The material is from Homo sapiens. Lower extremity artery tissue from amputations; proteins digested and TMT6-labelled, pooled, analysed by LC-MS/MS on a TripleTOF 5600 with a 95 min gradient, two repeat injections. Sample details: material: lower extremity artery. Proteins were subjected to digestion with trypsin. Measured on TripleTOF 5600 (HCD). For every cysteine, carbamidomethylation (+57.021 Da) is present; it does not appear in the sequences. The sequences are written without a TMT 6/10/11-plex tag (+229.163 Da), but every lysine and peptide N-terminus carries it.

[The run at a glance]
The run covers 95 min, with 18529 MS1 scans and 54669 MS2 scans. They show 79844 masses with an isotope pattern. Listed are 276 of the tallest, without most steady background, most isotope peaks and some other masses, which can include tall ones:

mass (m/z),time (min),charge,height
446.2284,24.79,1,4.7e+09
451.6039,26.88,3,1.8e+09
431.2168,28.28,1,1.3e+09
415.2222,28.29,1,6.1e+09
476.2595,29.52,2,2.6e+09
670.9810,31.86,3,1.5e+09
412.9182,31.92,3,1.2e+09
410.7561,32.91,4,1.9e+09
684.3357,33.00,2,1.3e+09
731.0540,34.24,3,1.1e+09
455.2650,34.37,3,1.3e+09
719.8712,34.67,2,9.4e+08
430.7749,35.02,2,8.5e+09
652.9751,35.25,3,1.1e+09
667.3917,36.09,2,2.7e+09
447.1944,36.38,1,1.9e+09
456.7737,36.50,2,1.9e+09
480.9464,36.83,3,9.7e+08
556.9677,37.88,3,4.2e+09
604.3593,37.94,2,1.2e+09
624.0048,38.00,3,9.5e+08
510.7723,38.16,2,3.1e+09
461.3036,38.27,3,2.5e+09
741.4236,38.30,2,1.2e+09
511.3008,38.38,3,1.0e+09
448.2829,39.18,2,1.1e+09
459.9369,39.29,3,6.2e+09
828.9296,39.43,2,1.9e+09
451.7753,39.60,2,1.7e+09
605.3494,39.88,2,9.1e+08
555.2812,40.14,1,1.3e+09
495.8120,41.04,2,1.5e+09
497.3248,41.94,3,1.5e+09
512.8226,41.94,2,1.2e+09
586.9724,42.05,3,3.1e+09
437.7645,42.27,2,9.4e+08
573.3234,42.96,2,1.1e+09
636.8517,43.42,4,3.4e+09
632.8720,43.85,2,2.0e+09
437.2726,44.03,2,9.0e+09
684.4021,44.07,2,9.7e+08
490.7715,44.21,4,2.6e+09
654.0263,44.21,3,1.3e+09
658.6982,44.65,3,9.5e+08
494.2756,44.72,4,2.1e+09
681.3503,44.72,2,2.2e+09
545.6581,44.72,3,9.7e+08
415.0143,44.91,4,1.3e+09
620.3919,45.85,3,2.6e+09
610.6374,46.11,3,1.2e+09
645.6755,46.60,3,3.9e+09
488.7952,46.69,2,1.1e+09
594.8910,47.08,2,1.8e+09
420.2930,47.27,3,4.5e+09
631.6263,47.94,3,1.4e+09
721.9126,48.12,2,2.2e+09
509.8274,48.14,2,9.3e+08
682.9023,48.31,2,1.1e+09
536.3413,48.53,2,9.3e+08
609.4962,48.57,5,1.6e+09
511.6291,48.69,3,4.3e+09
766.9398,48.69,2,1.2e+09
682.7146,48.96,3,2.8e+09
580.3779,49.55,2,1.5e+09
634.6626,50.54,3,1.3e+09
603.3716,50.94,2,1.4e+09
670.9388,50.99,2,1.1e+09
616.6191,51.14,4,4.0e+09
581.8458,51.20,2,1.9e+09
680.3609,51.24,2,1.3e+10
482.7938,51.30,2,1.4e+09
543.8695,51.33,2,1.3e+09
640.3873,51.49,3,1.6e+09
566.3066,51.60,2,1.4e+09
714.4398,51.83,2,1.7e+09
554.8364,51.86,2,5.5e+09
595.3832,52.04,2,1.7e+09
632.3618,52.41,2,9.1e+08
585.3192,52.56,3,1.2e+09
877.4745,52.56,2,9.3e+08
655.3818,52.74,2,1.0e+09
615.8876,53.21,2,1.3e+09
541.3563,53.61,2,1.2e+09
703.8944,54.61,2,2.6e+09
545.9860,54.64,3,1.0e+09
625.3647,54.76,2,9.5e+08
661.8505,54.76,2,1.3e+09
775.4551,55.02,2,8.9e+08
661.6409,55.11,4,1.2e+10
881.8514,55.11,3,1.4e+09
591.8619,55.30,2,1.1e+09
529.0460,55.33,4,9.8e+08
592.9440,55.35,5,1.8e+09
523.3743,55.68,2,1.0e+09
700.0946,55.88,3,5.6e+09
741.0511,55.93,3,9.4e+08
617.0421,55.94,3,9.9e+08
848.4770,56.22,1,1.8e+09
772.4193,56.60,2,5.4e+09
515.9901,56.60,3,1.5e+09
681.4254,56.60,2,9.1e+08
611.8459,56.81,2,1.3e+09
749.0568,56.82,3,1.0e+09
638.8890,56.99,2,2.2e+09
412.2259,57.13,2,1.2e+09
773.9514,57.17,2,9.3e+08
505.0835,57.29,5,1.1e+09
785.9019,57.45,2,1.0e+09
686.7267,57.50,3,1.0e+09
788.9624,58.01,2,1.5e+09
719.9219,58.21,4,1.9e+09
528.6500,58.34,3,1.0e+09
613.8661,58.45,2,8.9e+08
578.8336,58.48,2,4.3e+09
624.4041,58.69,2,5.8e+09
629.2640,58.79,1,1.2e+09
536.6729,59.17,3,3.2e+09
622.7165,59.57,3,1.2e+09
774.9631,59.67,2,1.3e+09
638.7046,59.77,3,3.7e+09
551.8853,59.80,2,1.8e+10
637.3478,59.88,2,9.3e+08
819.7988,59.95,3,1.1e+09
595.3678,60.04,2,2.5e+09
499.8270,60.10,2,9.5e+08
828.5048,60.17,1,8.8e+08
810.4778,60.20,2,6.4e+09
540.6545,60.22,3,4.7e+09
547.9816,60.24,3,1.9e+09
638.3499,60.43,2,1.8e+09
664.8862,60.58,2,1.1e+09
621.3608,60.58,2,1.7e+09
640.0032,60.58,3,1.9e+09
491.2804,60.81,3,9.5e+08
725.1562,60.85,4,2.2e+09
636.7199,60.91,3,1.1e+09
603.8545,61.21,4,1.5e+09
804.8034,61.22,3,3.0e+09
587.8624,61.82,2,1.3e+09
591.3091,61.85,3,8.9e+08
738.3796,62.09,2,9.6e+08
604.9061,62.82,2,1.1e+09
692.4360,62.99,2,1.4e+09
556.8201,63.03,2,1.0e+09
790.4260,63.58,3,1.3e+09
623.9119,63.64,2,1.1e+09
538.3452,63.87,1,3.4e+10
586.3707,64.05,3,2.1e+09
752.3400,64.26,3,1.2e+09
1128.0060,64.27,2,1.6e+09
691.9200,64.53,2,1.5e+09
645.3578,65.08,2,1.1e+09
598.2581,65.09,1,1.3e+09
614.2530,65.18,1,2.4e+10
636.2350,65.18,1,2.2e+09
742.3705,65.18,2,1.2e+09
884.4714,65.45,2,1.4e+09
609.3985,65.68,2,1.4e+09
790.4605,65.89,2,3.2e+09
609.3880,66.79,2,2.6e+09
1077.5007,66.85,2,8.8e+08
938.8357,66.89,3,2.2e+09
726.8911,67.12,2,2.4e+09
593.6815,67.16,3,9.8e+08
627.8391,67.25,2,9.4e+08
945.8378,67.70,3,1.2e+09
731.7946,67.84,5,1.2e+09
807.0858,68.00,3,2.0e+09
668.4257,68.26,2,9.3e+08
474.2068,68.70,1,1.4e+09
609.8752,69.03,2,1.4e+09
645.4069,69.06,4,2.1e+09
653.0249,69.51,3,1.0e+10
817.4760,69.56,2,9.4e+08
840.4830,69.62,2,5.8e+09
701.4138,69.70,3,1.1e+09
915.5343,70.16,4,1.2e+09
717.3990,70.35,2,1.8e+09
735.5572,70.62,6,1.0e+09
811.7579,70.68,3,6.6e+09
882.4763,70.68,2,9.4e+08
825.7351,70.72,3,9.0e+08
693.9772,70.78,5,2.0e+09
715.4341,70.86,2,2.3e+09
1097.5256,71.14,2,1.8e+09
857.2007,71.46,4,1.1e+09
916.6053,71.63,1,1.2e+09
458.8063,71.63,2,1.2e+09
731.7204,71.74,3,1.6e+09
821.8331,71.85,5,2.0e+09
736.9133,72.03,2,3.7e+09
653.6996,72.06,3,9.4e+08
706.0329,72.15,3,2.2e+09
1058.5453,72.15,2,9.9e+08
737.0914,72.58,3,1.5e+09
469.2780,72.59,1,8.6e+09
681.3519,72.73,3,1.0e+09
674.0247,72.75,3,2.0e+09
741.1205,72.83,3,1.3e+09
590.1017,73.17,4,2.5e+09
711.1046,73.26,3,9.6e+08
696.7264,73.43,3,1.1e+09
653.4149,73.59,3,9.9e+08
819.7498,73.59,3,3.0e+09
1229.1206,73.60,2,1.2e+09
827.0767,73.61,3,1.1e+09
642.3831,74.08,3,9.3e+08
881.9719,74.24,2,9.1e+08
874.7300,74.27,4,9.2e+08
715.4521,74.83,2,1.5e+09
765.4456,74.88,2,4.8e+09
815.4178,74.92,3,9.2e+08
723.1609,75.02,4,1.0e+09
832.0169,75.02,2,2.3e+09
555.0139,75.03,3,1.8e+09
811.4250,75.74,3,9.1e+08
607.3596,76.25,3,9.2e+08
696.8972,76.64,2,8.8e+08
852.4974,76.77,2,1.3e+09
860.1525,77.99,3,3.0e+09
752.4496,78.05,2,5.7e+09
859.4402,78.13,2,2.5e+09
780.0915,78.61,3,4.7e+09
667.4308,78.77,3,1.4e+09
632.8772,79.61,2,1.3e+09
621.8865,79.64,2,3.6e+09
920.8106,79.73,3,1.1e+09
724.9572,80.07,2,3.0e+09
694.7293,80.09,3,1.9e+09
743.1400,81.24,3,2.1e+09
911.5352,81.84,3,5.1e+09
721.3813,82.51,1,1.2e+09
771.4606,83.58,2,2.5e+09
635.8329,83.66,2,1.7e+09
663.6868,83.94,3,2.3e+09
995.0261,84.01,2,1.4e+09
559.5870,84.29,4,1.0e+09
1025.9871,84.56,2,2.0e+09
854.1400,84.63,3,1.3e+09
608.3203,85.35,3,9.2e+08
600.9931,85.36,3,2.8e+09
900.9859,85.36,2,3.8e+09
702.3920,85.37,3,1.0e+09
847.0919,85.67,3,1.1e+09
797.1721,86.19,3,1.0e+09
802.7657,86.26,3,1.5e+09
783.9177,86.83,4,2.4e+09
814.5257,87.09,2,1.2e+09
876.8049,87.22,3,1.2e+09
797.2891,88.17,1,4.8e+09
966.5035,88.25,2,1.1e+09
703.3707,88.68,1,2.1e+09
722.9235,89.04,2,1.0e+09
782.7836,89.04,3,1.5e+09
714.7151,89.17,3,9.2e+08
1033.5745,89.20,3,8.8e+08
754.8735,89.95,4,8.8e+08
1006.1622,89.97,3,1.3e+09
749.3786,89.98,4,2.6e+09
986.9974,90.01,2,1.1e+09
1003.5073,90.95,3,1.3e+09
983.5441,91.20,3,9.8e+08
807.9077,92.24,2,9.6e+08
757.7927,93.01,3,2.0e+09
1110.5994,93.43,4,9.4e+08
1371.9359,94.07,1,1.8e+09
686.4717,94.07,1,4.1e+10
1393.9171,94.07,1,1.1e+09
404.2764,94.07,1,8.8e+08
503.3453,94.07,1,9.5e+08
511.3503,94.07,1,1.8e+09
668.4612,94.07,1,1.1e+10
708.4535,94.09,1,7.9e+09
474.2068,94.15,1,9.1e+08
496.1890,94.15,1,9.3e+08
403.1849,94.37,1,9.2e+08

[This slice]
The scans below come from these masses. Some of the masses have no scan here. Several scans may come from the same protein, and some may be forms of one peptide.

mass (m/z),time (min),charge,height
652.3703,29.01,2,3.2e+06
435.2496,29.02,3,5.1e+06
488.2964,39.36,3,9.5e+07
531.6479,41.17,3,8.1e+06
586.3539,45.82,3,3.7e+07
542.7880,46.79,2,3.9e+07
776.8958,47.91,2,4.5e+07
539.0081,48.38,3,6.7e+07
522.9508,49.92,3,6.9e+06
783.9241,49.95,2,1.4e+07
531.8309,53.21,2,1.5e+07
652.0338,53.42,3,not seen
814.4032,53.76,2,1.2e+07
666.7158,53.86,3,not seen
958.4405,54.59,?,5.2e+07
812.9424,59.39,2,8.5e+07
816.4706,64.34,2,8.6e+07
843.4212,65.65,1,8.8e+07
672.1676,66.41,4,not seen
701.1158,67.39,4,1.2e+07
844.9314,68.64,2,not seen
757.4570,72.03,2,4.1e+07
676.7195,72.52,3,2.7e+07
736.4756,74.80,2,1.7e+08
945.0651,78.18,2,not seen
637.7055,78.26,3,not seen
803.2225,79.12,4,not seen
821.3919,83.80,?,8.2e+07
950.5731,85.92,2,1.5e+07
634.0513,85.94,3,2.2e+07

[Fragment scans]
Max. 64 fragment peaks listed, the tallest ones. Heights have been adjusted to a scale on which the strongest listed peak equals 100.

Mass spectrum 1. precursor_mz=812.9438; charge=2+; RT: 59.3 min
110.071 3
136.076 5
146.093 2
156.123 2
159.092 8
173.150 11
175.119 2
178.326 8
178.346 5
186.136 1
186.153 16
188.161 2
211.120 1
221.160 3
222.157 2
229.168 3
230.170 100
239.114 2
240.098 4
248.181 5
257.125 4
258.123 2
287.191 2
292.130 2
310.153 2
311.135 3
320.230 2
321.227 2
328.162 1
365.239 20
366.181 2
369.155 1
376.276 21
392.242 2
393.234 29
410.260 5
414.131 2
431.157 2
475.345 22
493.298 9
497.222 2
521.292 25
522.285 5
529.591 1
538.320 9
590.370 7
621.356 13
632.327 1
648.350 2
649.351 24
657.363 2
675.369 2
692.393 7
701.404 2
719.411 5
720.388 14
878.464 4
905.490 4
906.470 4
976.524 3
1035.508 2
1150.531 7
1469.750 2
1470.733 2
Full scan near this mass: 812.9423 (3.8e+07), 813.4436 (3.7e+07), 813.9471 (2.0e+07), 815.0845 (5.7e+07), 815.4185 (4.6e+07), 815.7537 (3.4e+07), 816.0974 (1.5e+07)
Shortlist:
  YQQAWEDVK - 99%
Marked peaks: 136.076 [immonium Y] | 159.092 [immonium W] | 230.170 [tag ion] | 257.125 [int QQ] | 258.123 [int AW] | 328.162 [int QQA] | 365.239 [a1] | 376.276 [y1] | 393.234 [b1] | 431.157 [int WED] | 475.345 [y2] | 493.298 [a2] | 521.292 [b2] | 590.370 [y3] | 621.356 [a3] | 632.327 [b3-17] | 649.351 [b3] | 692.393 [a4] | 701.404 [y4-18] | 719.411 [y4] | 720.388 [b4] | 905.490 [y5] | 906.470 [b5] | 976.524 [y6] | 1035.508 [b6] | 1150.531 [b7]

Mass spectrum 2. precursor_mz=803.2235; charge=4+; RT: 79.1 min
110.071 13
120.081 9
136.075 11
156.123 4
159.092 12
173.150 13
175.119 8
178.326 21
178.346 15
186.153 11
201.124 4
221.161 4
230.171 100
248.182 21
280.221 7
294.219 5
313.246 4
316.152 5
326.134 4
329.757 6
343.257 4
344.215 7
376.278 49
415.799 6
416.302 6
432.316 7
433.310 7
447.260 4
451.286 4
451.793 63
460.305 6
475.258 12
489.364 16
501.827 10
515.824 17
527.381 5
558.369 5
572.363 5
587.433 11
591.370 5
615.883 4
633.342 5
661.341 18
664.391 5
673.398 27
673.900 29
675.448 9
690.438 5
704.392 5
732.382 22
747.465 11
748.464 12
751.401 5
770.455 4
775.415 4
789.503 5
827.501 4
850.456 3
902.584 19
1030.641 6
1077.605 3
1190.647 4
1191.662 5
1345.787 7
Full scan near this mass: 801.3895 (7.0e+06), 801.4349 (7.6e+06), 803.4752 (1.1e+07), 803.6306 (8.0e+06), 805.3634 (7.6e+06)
Shortlist:
  KVTDQISDIVYKDDLNWLK - 98%
Marked peaks: 136.075 [immonium Y] | 159.092 [immonium W] | 230.171 [tag ion] | 294.219 [b1^2] | 316.152 [int VTD] | 376.278 [y1] | 451.793 [b4^2] | 489.364 [y2] | 515.824 [b5^2] | 572.363 [b6^2] | 587.433 [b1] | 615.883 [b7^2] | 664.391 [b8-18^2] | 673.398 [b8^2] | 673.900 [b8^2+i] | 675.448 [y3] | 902.584 [b4] | 1030.641 [b5] | 1345.787 [b8]

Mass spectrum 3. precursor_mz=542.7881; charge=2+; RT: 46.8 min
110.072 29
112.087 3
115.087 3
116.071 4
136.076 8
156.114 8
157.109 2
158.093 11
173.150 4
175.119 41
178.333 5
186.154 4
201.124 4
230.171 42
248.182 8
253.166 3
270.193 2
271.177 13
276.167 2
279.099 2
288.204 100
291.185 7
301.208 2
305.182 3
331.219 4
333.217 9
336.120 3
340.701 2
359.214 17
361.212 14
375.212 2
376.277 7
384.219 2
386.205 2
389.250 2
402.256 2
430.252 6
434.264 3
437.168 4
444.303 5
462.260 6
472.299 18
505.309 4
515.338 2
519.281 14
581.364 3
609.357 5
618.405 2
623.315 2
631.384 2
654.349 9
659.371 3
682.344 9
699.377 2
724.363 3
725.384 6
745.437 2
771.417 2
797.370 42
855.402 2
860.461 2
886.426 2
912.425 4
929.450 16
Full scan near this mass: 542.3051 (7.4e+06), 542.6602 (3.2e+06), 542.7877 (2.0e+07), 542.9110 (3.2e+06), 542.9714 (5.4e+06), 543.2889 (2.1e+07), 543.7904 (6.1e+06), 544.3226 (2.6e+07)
Shortlist:
  MTGYDLR - 99%
Marked peaks: 112.087 [immonium R-17] | 136.076 [immonium Y] | 157.109 [y1-18] | 158.093 [y1-17] | 175.119 [y1] | 230.171 [tag ion] | 270.193 [y2-18] | 271.177 [y2-17] | 279.099 [int YD] | 288.204 [y2] | 333.217 [a1] | 336.120 [int GYD] | 361.212 [b1] | 386.205 [y3-17] | 434.264 [a2] | 437.168 [int TGYD] | 462.260 [b2] | 519.281 [b3] | 623.315 [y5] | 654.349 [a4] | 682.344 [b4] | 724.363 [y6] | 797.370 [b5]

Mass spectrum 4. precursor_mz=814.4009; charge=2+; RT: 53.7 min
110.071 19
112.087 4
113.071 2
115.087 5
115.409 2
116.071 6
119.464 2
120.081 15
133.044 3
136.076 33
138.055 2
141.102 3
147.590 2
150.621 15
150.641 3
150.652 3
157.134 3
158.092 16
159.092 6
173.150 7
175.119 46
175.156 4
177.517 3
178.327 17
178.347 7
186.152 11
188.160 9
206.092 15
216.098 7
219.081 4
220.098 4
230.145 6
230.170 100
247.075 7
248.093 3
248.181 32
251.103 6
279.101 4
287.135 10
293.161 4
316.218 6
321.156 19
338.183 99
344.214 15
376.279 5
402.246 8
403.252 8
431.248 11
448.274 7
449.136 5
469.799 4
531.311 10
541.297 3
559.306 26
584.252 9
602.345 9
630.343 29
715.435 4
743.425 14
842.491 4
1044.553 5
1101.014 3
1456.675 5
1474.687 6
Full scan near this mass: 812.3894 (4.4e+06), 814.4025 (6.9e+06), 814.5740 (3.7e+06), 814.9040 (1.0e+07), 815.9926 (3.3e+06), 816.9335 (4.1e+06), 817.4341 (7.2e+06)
Shortlist:
  NSQALVSDMDYR - 99%
Marked peaks: 112.087 [immonium R-17] | 136.076 [immonium Y] | 158.092 [y1-17] | 175.119 [y1] | 216.098 [int SQ] | 219.081 [int DM-28] | 230.170 [tag ion] | 247.075 [int DM] | 251.103 [int DY-28] | 279.101 [int DY] | 287.135 [int SQA] | 316.218 [a1] | 321.156 [y2-17] | 338.183 [y2] | 344.214 [b1] | 403.252 [a2] | 431.248 [b2] | 449.136 [int SDMD] | 531.311 [a3] | 541.297 [b3-18] | 559.306 [b3] | 584.252 [y4] | 602.345 [a4] | 630.343 [b4] | 715.435 [a5] | 743.425 [b5] | 842.491 [b6] | 1044.553 [b8]

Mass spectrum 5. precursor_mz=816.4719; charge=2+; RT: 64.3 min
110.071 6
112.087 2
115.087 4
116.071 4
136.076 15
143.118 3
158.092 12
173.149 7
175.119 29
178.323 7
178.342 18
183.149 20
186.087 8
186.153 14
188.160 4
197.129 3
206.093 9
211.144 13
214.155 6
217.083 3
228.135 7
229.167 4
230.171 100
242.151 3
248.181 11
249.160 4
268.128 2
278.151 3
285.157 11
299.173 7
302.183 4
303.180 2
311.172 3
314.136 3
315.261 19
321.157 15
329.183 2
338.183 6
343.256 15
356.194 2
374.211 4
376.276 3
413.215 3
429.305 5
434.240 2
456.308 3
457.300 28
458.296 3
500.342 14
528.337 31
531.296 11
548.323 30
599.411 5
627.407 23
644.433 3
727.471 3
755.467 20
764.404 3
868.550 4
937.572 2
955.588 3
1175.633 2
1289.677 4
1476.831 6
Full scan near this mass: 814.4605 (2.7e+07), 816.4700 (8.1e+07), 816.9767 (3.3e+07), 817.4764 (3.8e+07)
Shortlist:
  INAVQISEPLYR - 99%
Marked peaks: 112.087 [immonium R-17] | 136.076 [immonium Y] | 158.092 [y1-17] | 175.119 [y1] | 183.149 [int PL-28] | 186.087 [int NA] | 211.144 [int PL] | 214.155 [int QI-28] | 217.083 [int SE] | 228.135 [int VQ] | 230.171 [tag ion] | 242.151 [int QI] | 285.157 [int NAV] | 299.173 [int AVQ] | 311.172 [int QIS-18] | 314.136 [int SEP] | 315.261 [a1] | 321.157 [y2-17] | 329.183 [int QIS] | 338.183 [y2] | 343.256 [b1] | 374.211 [int PLY] | 413.215 [int NAVQ] | 429.305 [a2] | 434.240 [y3-17] | 457.300 [b2] | 500.342 [a3] | 528.337 [b3] | 531.296 [y4-17] | 548.323 [y4] | 599.411 [a4] | 627.407 [b4] | 727.471 [a5] | 755.467 [b5] | 764.404 [y6] | 868.550 [b6] | 937.572 [b7-18] | 955.588 [b7] | 1175.633 [y10] | 1289.677 [y11]

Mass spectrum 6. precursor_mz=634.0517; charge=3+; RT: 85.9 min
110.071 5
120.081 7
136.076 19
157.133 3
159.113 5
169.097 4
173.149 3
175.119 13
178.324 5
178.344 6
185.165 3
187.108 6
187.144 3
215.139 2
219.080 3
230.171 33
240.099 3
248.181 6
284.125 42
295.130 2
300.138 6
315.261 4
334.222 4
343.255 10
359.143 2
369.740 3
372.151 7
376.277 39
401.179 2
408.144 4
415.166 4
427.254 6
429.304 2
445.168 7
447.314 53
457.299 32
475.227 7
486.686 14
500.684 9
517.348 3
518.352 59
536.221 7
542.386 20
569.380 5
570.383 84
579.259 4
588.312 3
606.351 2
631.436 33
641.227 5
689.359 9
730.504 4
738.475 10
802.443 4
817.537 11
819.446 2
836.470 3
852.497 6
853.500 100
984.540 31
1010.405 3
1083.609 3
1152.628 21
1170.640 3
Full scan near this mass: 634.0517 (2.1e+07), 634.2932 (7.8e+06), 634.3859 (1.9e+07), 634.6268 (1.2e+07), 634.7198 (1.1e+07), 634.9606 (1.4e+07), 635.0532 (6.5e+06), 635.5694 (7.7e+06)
Shortlist:
  INIPADMVSVLAAK - 99%
Marked peaks: 159.113 [int VS-28] | 169.097 [int PA] | 187.108 [int VS] | 230.171 [tag ion] | 284.125 [int PAD] | 315.261 [a1] | 343.255 [b1] | 376.277 [y1] | 415.166 [int PADM] | 429.304 [a2] | 447.314 [y2] | 457.299 [b2] | 518.352 [y3] | 542.386 [a3] | 570.383 [b3] | 631.436 [y4] | 730.504 [y5] | 738.475 [b5] | 817.537 [y6] | 836.470 [b6-17] | 853.500 [b6] | 984.540 [b7] | 1083.609 [b8] | 1152.628 [b9-18] | 1170.640 [b9]

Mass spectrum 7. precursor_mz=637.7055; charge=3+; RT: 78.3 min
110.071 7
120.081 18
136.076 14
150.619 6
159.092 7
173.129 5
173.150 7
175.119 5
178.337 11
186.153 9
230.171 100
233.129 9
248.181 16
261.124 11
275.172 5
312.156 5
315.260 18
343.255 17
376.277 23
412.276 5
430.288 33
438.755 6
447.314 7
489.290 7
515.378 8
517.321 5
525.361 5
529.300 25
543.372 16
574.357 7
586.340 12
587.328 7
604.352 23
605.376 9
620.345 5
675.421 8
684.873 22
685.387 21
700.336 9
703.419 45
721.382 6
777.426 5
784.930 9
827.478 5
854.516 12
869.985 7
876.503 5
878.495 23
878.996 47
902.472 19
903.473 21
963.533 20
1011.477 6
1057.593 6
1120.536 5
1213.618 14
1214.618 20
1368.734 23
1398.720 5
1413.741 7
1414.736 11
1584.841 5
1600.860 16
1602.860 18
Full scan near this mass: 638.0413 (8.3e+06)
Shortlist: unassigned

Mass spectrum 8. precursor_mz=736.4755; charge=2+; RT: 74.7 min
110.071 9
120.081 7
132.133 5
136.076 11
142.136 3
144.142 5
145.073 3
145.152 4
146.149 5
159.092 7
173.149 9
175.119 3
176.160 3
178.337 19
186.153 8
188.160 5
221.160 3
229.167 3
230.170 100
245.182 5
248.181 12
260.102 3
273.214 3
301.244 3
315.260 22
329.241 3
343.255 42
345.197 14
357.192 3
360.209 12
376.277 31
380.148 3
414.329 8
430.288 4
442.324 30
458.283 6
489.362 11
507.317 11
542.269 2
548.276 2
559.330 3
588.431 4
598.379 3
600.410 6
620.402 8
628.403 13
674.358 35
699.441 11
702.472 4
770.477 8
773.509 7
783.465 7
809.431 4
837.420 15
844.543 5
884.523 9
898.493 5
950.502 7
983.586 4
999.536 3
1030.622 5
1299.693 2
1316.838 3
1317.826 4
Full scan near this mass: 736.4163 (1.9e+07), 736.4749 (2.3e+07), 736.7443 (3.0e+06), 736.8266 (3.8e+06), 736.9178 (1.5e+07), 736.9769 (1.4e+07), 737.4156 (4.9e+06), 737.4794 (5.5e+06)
Shortlist:
  LVWAANVLK - 99%
Marked peaks: 159.092 [immonium W] | 230.170 [tag ion] | 315.260 [a1] | 343.255 [b1] | 357.192 [int VWA] | 376.277 [y1] | 414.329 [a2] | 442.324 [b2] | 489.362 [y2] | 588.431 [y3] | 600.410 [a3] | 628.403 [b3] | 699.441 [b4] | 702.472 [y4] | 770.477 [b5] | 773.509 [y5] | 844.543 [y6] | 884.523 [b6] | 983.586 [b7] | 1030.622 [y7]

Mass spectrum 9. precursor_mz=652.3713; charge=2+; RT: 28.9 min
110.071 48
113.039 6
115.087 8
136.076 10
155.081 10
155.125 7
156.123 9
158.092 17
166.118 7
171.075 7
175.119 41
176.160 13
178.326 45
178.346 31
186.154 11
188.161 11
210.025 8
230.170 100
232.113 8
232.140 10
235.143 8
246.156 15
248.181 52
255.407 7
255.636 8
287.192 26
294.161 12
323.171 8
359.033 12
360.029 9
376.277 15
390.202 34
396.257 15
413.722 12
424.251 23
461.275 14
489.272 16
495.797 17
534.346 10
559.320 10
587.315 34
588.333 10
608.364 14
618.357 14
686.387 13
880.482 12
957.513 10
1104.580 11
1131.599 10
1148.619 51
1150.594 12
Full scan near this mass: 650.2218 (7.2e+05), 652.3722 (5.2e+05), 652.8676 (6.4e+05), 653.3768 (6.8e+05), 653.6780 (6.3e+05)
Shortlist:
  GHYVGTLTAR - 99%
Marked peaks: 110.071 [immonium H] | 136.076 [immonium Y] | 158.092 [y1-17] | 175.119 [y1] | 230.170 [tag ion] | 246.156 [y2] | 287.192 [b1] | 396.257 [a2] | 413.722 [b6-18^2] | 424.251 [b2] | 559.320 [a3] | 587.315 [b3] | 618.357 [y6] | 686.387 [b4] | 880.482 [y8]

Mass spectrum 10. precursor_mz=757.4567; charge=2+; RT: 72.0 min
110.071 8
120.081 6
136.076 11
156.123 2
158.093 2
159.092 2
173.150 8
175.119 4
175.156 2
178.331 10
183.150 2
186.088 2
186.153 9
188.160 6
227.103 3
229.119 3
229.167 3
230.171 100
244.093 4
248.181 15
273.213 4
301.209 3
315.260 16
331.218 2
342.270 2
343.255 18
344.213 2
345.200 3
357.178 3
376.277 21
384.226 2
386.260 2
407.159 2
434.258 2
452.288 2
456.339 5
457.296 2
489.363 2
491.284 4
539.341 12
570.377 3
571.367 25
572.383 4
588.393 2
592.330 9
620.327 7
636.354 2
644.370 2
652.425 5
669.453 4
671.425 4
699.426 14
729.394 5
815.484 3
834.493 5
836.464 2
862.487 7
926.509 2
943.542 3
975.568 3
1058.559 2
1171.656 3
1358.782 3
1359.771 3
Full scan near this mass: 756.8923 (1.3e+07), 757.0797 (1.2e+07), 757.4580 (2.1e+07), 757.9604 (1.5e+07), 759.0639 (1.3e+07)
Shortlist:
  ILDQYLYK - 99%
Marked peaks: 136.076 [immonium Y] | 230.171 [tag ion] | 315.260 [a1] | 343.255 [b1] | 357.178 [int LDQ] | 376.277 [y1] | 407.159 [int DQY] | 456.339 [b2] | 539.341 [y2] | 571.367 [b3] | 652.425 [y3] | 671.425 [a4] | 699.426 [b4] | 815.484 [y4] | 834.493 [a5] | 862.487 [b5] | 926.509 [y5-17] | 943.542 [y5] | 975.568 [b6] | 1058.559 [y6] | 1171.656 [y7]

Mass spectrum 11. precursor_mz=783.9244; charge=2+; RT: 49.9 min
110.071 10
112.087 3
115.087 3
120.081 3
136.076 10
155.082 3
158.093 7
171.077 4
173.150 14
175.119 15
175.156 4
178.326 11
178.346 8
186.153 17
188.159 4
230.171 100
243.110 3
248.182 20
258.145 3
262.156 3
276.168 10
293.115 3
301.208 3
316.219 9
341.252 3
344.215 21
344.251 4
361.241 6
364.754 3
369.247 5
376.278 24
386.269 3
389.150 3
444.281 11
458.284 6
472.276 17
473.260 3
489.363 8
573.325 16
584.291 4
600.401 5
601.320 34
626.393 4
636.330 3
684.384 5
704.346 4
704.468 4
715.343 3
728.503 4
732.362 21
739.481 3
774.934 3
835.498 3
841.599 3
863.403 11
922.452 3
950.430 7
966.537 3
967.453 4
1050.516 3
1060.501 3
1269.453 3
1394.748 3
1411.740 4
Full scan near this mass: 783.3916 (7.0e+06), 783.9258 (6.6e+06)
Shortlist:
  NQEMMSQIK - 99%
Marked peaks: 230.171 [tag ion] | 316.219 [a1] | 344.215 [b1] | 376.278 [y1] | 389.150 [int QEM] | 444.281 [a2] | 472.276 [b2] | 489.363 [y2] | 573.325 [a3] | 584.291 [b3-17] | 600.401 [y3-17] | 601.320 [b3] | 715.343 [b4-17] | 732.362 [b4] | 835.498 [y5] | 863.403 [b5] | 950.430 [b6] | 966.537 [y6]

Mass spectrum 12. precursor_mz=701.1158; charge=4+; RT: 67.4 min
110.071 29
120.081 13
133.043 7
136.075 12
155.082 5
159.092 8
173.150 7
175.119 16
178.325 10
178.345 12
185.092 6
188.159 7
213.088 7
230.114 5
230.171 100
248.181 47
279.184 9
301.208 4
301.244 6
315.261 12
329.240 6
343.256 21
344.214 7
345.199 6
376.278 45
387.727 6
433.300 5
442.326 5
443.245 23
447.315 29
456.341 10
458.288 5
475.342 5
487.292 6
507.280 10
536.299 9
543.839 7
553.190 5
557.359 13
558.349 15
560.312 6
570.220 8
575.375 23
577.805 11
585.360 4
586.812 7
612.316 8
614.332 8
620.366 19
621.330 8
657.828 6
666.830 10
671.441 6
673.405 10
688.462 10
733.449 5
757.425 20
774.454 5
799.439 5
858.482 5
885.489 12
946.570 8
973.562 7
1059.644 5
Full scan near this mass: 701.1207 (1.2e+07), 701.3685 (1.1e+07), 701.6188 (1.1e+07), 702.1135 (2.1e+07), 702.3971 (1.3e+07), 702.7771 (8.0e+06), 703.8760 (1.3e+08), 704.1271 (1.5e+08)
Shortlist:
  NYLHQWTCLPDQNDVIQAK - 99%
Marked peaks: 110.071 [immonium H] | 133.043 [immonium C(cam)] | 136.075 [immonium Y] | 159.092 [immonium W] | 185.092 [int PD-28] | 213.088 [int PD] | 230.171 [tag ion] | 344.214 [b1] | 376.278 [y1] | 443.245 [b5^2] | 447.315 [y2] | 507.280 [b2] | 558.349 [y3-17] | 570.220 [int PDQND] | 575.375 [y3] | 577.805 [b7-18^2] | 586.812 [b7^2] | 620.366 [b3] | 657.828 [b8-18^2] | 666.830 [b8^2] | 671.441 [y4-17] | 688.462 [y4] | 757.425 [b4] | 885.489 [b5]

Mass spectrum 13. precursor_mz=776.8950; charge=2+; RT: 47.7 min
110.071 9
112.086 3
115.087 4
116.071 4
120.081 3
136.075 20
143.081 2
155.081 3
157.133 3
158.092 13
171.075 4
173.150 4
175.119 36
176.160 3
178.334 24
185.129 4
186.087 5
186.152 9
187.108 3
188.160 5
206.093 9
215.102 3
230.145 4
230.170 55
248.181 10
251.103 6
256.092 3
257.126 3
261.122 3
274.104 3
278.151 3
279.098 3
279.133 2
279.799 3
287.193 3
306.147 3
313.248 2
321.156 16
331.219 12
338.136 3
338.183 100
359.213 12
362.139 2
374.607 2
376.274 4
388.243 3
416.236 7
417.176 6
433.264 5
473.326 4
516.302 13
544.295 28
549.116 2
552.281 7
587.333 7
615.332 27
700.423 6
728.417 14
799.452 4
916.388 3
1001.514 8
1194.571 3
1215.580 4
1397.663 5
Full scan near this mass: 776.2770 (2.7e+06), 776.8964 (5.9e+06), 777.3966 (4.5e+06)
Shortlist:
  EGQALASDVDYR - 99%
Marked peaks: 112.086 [immonium R-17] | 136.075 [immonium Y] | 157.133 [int AL-28] | 158.092 [y1-17] | 175.119 [y1] | 185.129 [int AL] | 186.087 [int GQ] | 187.108 [int DV-28] | 215.102 [int DV] | 230.170 [tag ion] | 251.103 [int DY-28] | 256.092 [int ASD-18] | 257.126 [int GQA] | 274.104 [int ASD] | 279.098 [int DY] | 321.156 [y2-17] | 331.219 [a1] | 338.183 [y2] | 359.213 [b1] | 388.243 [a2] | 416.236 [b2] | 516.302 [a3] | 544.295 [b3] | 552.281 [y4] | 587.333 [a4] | 615.332 [b4] | 700.423 [a5] | 728.417 [b5] | 799.452 [b6] | 1001.514 [b8] | 1194.571 [y11]

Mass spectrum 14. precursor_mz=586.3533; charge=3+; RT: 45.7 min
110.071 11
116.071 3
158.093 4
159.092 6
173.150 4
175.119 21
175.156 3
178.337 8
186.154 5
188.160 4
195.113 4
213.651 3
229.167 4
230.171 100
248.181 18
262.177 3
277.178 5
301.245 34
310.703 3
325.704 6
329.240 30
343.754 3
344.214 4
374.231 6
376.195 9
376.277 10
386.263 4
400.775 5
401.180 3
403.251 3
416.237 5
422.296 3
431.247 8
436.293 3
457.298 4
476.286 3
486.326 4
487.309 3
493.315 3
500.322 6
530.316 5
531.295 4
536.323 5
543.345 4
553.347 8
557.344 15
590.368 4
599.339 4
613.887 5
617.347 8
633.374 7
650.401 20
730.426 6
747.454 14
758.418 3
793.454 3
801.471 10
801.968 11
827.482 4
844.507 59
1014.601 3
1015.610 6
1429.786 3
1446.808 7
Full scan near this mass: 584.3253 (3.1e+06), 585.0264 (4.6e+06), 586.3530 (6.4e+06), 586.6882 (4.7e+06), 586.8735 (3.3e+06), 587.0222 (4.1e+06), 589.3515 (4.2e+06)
Shortlist:
  VKNAQNLLNER - 99%
Marked peaks: 158.093 [y1-17] | 175.119 [y1] | 230.171 [tag ion] | 301.245 [a1] | 329.240 [b1] | 343.754 [b2^2] | 400.775 [b3^2] | 401.180 [y3-17] | 436.293 [b4^2] | 500.322 [b5^2] | 531.295 [y4] | 543.345 [int KNA] | 557.344 [b6^2] | 613.887 [b7^2] | 758.418 [y6]
Probably co-isolated: VPPPPPIAR, 2+, precursor 586.87. Ions: 553.347 [y5] | 650.401 [y6] | 747.454 [y7] | 844.507 [y8]

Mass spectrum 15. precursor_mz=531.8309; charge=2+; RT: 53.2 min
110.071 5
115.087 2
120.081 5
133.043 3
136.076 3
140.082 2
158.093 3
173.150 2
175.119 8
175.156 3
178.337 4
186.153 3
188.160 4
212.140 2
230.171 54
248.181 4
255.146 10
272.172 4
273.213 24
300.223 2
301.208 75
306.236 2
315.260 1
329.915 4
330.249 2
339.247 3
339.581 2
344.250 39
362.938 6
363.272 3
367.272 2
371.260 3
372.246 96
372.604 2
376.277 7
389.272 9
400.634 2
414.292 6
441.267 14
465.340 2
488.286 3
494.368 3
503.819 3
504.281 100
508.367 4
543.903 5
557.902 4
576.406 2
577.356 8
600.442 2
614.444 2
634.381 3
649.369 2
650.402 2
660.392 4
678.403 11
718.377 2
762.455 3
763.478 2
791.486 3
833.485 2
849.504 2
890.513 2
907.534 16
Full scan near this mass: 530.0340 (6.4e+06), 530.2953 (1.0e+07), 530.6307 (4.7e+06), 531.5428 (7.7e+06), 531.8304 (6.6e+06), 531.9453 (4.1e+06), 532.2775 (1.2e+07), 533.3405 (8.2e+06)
Shortlist:
  ALYTLPR - 99%
Marked peaks: 136.076 [immonium Y] | 158.093 [y1-17] | 175.119 [y1] | 230.171 [tag ion] | 255.146 [y2-17] | 272.172 [y2] | 273.213 [a1] | 301.208 [b1] | 414.292 [b2] | 577.356 [b3] | 649.369 [y5] | 660.392 [b4-18] | 678.403 [b4] | 762.455 [y6] | 791.486 [b5]

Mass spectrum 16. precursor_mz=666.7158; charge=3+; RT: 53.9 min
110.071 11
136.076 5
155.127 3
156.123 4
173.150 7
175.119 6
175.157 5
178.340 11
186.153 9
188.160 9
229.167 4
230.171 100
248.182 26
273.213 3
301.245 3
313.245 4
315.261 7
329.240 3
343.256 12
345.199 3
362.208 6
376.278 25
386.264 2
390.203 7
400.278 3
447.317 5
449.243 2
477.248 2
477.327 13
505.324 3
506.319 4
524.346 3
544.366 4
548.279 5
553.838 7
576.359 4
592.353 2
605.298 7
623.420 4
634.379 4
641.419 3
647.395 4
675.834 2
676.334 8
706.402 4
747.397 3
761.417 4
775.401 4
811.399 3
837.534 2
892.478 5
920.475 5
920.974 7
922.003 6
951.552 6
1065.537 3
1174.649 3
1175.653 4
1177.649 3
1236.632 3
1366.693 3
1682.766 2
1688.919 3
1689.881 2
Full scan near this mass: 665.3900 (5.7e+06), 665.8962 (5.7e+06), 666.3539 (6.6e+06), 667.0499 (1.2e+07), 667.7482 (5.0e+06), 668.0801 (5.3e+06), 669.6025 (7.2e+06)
Shortlist:
  LYQKDWNDTK - 99%
Marked peaks: 136.076 [immonium Y] | 230.171 [tag ion] | 315.261 [a1] | 343.256 [b1] | 376.278 [y1] | 477.327 [y2] | 506.319 [b2] | 553.838 [b5^2] | 592.353 [y3] | 634.379 [b3] | 706.402 [y4] | 761.417 [b8^2] | 892.478 [y5]

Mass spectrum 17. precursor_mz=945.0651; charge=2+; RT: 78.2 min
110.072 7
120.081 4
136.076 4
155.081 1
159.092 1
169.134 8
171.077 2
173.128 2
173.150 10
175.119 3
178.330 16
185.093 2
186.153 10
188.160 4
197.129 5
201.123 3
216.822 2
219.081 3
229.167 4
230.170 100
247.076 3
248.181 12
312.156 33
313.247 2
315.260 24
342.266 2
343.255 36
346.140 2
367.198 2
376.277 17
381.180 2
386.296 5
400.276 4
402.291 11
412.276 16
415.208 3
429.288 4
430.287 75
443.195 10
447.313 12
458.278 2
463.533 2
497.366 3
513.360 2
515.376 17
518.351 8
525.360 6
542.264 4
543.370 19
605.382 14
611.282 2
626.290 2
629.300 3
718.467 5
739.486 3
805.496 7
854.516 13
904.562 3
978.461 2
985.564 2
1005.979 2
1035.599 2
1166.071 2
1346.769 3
Shortlist:
  ISIPVDMVSISAAK - 99%
Marked peaks: 169.134 [int PV-28] | 173.128 [int SI-28] | 197.129 [int PV] | 201.123 [int SI] | 219.081 [int DM-28] | 230.170 [tag ion] | 247.076 [int DM] | 312.156 [int PVD] | 315.260 [a1] | 343.255 [b1] | 376.277 [y1] | 402.291 [a2] | 412.276 [b2-18] | 430.287 [b2] | 443.195 [int PVDM] | 447.313 [y2] | 515.376 [a3] | 518.351 [y3] | 525.360 [b3-18] | 542.264 [int PVDMV] | 543.370 [b3] | 605.382 [y4] | 629.300 [int PVDMVS] | 718.467 [y5] | 739.486 [b5] | 805.496 [y6] | 854.516 [b6] | 904.562 [y7] | 985.564 [b7] | 1035.599 [y8] | 1346.769 [y11]

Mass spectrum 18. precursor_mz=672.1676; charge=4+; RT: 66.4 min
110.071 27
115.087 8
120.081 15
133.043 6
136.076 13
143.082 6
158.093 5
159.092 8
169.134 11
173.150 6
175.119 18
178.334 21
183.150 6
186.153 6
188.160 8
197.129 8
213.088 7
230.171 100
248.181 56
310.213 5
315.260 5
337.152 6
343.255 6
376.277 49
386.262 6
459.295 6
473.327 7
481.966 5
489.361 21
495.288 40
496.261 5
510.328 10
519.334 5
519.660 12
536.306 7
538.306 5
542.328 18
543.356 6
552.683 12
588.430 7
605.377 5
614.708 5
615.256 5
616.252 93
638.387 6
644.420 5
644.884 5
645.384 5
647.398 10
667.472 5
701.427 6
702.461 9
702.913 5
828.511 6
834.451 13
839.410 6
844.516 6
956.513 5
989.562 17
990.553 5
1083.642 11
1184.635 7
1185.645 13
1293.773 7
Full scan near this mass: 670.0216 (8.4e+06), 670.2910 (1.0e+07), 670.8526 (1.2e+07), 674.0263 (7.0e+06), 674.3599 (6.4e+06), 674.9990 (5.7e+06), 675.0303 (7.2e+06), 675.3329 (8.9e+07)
Relative to scan 8, this peptide measures about 1213.70 Da heavier. The peaks in common include that scan's y1, y2 and y3.
Shortlist:
  SAKEDPKLVWAANVLK - 99%
Marked peaks: 159.092 [immonium W] | 230.171 [tag ion] | 376.277 [y1] | 481.966 [b7^3] | 489.361 [y2] | 495.288 [b5^2] | 519.660 [b8^3] | 552.683 [b9^3] | 588.430 [y3] | 614.708 [b10^3] | 638.387 [b11^3] | 667.472 [int PKLV] | 989.562 [b5]

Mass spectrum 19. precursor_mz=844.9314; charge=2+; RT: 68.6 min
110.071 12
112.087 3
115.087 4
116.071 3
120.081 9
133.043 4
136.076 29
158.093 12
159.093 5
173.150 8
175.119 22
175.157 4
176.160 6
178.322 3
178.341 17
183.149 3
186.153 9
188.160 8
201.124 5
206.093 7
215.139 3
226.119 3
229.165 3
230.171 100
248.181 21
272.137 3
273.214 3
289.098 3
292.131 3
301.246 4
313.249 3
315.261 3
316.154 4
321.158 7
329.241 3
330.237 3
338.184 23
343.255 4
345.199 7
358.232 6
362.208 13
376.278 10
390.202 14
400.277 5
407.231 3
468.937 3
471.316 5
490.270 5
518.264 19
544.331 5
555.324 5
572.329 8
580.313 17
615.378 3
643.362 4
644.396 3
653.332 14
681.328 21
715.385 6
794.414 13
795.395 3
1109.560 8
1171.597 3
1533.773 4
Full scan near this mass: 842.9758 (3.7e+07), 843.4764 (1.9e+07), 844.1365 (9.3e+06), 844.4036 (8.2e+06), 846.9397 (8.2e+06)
Shortlist:
  CQYILSDLEYR - 99%
Marked peaks: 112.087 [immonium R-17] | 133.043 [immonium C(cam)] | 136.076 [immonium Y] | 158.093 [y1-17] | 175.119 [y1] | 230.171 [tag ion] | 316.154 [int LSD] | 321.158 [y2-17] | 338.184 [y2] | 362.208 [a1] | 390.202 [b1] | 490.270 [a2] | 518.264 [b2] | 580.313 [y4] | 653.332 [a3] | 681.328 [b3] | 794.414 [b4] | 1109.560 [b7] | 1171.597 [y9]

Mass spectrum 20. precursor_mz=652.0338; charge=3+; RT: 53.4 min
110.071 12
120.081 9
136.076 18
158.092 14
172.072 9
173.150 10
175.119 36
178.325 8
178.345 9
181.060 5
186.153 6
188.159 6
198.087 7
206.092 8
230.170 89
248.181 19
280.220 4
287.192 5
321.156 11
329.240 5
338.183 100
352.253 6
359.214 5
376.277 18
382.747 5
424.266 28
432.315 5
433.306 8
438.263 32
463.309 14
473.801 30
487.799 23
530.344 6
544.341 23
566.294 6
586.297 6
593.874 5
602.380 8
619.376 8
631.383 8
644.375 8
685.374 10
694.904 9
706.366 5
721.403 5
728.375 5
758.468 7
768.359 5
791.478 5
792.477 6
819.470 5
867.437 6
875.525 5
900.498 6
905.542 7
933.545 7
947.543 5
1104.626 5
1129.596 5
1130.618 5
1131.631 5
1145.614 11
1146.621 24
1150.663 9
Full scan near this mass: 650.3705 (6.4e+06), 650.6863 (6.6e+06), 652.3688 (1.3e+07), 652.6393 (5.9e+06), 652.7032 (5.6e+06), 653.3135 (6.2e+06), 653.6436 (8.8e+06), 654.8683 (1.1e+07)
Shortlist:
  KCQVLVSDIDYR - 99%
Marked peaks: 136.076 [immonium Y] | 158.092 [y1-17] | 175.119 [y1] | 230.170 [tag ion] | 321.156 [y2-17] | 338.183 [y2] | 438.263 [b3^2] | 487.799 [b4^2] | 544.341 [b5^2] | 566.294 [y4] | 593.874 [b6^2] | 694.904 [b8^2] | 768.359 [y6] | 875.525 [b3]

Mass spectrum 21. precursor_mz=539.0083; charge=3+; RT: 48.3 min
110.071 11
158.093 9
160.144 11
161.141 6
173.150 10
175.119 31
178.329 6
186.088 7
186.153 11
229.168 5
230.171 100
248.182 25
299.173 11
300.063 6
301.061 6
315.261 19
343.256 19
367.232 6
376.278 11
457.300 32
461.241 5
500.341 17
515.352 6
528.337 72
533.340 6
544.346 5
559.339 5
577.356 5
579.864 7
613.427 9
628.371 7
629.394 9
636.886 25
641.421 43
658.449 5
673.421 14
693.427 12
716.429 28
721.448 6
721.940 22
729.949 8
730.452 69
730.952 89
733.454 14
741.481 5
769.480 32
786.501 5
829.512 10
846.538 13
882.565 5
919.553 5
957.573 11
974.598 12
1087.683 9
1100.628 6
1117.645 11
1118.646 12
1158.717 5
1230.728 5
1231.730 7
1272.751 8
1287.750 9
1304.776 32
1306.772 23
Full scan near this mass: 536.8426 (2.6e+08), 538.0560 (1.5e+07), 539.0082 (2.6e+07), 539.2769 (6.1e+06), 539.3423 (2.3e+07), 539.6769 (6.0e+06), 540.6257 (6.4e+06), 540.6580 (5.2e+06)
Shortlist:
  INALQISNKR - 99%
Marked peaks: 158.093 [y1-17] | 175.119 [y1] | 186.088 [int NA] | 230.171 [tag ion] | 299.173 [int NAL] | 315.261 [a1] | 343.256 [b1] | 367.232 [y4^2] | 457.300 [b2] | 500.341 [a3] | 515.352 [y2-17] | 528.337 [b3] | 544.346 [y7^2] | 559.339 [int SNK] | 579.864 [y8^2] | 613.427 [a4] | 628.371 [y9-17^2] | 629.394 [y3-17] | 636.886 [y9^2] | 641.421 [b4] | 716.429 [y4-17] | 733.454 [y4] | 741.481 [a5] | 769.480 [b5] | 829.512 [y5-17] | 846.538 [y5] | 882.565 [b6] | 957.573 [y6-17] | 974.598 [y6] | 1087.683 [y7] | 1158.717 [y8]

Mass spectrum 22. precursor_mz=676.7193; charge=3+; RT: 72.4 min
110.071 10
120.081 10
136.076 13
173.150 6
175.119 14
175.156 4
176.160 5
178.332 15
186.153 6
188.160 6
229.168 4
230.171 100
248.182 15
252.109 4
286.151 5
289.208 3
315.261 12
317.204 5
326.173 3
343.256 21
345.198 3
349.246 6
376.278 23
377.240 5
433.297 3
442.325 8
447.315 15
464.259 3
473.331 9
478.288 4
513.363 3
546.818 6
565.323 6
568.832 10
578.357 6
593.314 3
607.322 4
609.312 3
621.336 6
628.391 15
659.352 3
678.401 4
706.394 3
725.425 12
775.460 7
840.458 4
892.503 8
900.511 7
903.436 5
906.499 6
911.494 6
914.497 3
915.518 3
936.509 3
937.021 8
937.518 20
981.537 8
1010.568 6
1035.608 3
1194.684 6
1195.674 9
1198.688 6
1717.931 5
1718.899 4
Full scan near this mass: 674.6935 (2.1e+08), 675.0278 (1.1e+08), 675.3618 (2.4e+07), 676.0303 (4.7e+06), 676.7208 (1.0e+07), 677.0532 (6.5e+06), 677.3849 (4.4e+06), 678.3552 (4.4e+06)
Shortlist:
  FTSIVDTPEVIQAK, carrying a sodium ion in place of a proton (+21.982 Da) at an undetermined site - 90%
Marked peaks: 120.081 [immonium F] | 230.171 [tag ion] | 349.246 [a1] | 376.278 [y1] | 377.240 [b1] | 447.315 [y2] | 478.288 [b2] | 565.323 [b3] | 568.832 [y8^2] | 678.401 [b4] | 892.503 [b6] | 1035.608 [y7]

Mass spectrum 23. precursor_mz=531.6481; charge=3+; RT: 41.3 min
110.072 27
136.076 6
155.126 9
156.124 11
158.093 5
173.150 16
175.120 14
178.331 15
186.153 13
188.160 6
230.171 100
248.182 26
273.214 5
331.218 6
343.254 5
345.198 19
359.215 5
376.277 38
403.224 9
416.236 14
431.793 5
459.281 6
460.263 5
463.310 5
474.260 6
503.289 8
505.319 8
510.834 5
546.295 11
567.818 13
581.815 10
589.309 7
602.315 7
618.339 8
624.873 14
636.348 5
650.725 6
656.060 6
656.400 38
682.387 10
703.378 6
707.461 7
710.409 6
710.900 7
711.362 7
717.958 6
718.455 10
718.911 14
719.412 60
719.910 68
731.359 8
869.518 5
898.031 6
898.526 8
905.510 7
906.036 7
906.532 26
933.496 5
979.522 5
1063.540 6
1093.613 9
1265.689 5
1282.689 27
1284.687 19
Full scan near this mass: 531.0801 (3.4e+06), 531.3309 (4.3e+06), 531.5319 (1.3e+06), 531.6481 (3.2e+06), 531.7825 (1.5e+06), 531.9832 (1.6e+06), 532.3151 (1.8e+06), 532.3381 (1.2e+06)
Shortlist:
  DAWEKEK - 90%
Marked peaks: 230.171 [tag ion] | 345.198 [b1] | 376.277 [y1] | 416.236 [b2] | 431.793 [y3^2] | 505.319 [y2] | 602.315 [b3] | 624.873 [y6^2] | 731.359 [b4]

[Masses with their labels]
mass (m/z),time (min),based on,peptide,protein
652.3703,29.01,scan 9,GHYVGTLTAR,NEB
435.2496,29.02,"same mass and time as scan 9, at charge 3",GHYVGTLTAR,NEB
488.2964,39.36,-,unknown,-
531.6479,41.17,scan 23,DAWEKEK,NEB
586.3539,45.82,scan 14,VKNAQNLLNER,NEB
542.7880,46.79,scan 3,MTGYDLR,NEB
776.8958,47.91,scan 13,EGQALASDVDYR,NEB
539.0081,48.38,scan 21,INALQISNKR,NEB
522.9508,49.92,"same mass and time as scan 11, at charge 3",NQEMMSQIK,NEB
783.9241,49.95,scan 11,NQEMMSQIK,NEB
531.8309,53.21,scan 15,ALYTLPR,NEB
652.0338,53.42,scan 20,KCQVLVSDIDYR,NEB
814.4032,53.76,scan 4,NSQALVSDMDYR,NEB
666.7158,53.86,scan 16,LYQKDWNDTK,NEB
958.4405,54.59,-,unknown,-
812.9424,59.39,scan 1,YQQAWEDVK,NEB
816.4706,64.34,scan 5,INAVQISEPLYR,NEB
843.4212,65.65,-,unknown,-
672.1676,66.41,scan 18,SAKEDPKLVWAANVLK,NEB
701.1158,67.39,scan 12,NYLHQWTCLPDQNDVIQAK,NEB
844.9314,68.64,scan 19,CQYILSDLEYR,NEB
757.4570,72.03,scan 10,ILDQYLYK,NEB
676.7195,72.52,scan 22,FTSIVDTPEVIQAK + a sodium ion in place of a proton (+21.982 Da) (site open),NEB
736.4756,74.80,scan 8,LVWAANVLK,NEB
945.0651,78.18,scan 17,ISIPVDMVSISAAK,NEB
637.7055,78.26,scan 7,unknown,-
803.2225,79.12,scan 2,KVTDQISDIVYKDDLNWLK,NEB
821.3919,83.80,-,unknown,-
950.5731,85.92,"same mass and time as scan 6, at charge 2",INIPADMVSVLAAK,NEB
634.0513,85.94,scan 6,INIPADMVSVLAAK,NEB

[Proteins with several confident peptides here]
- Scans 1, 2, 3, 4, 5, 6, 8, 9, 10, 11, 12, 13, 14, 15, 16, 17, 18, 19, 20, 21, 22 and 23: 22 peptides of Nebulin (NEB, P20929). These scans cover residues 4315-4345, 4379-4389, 4400-4432, 4449-4474, 4511-4526, 4544-4569, 4701-4710, 5718-5727, 5772-5783, 5909-5916, 6000-6013, 6081-6089, 6260-6270, 6450-6456 and 6535-6553 of its 8525 residues.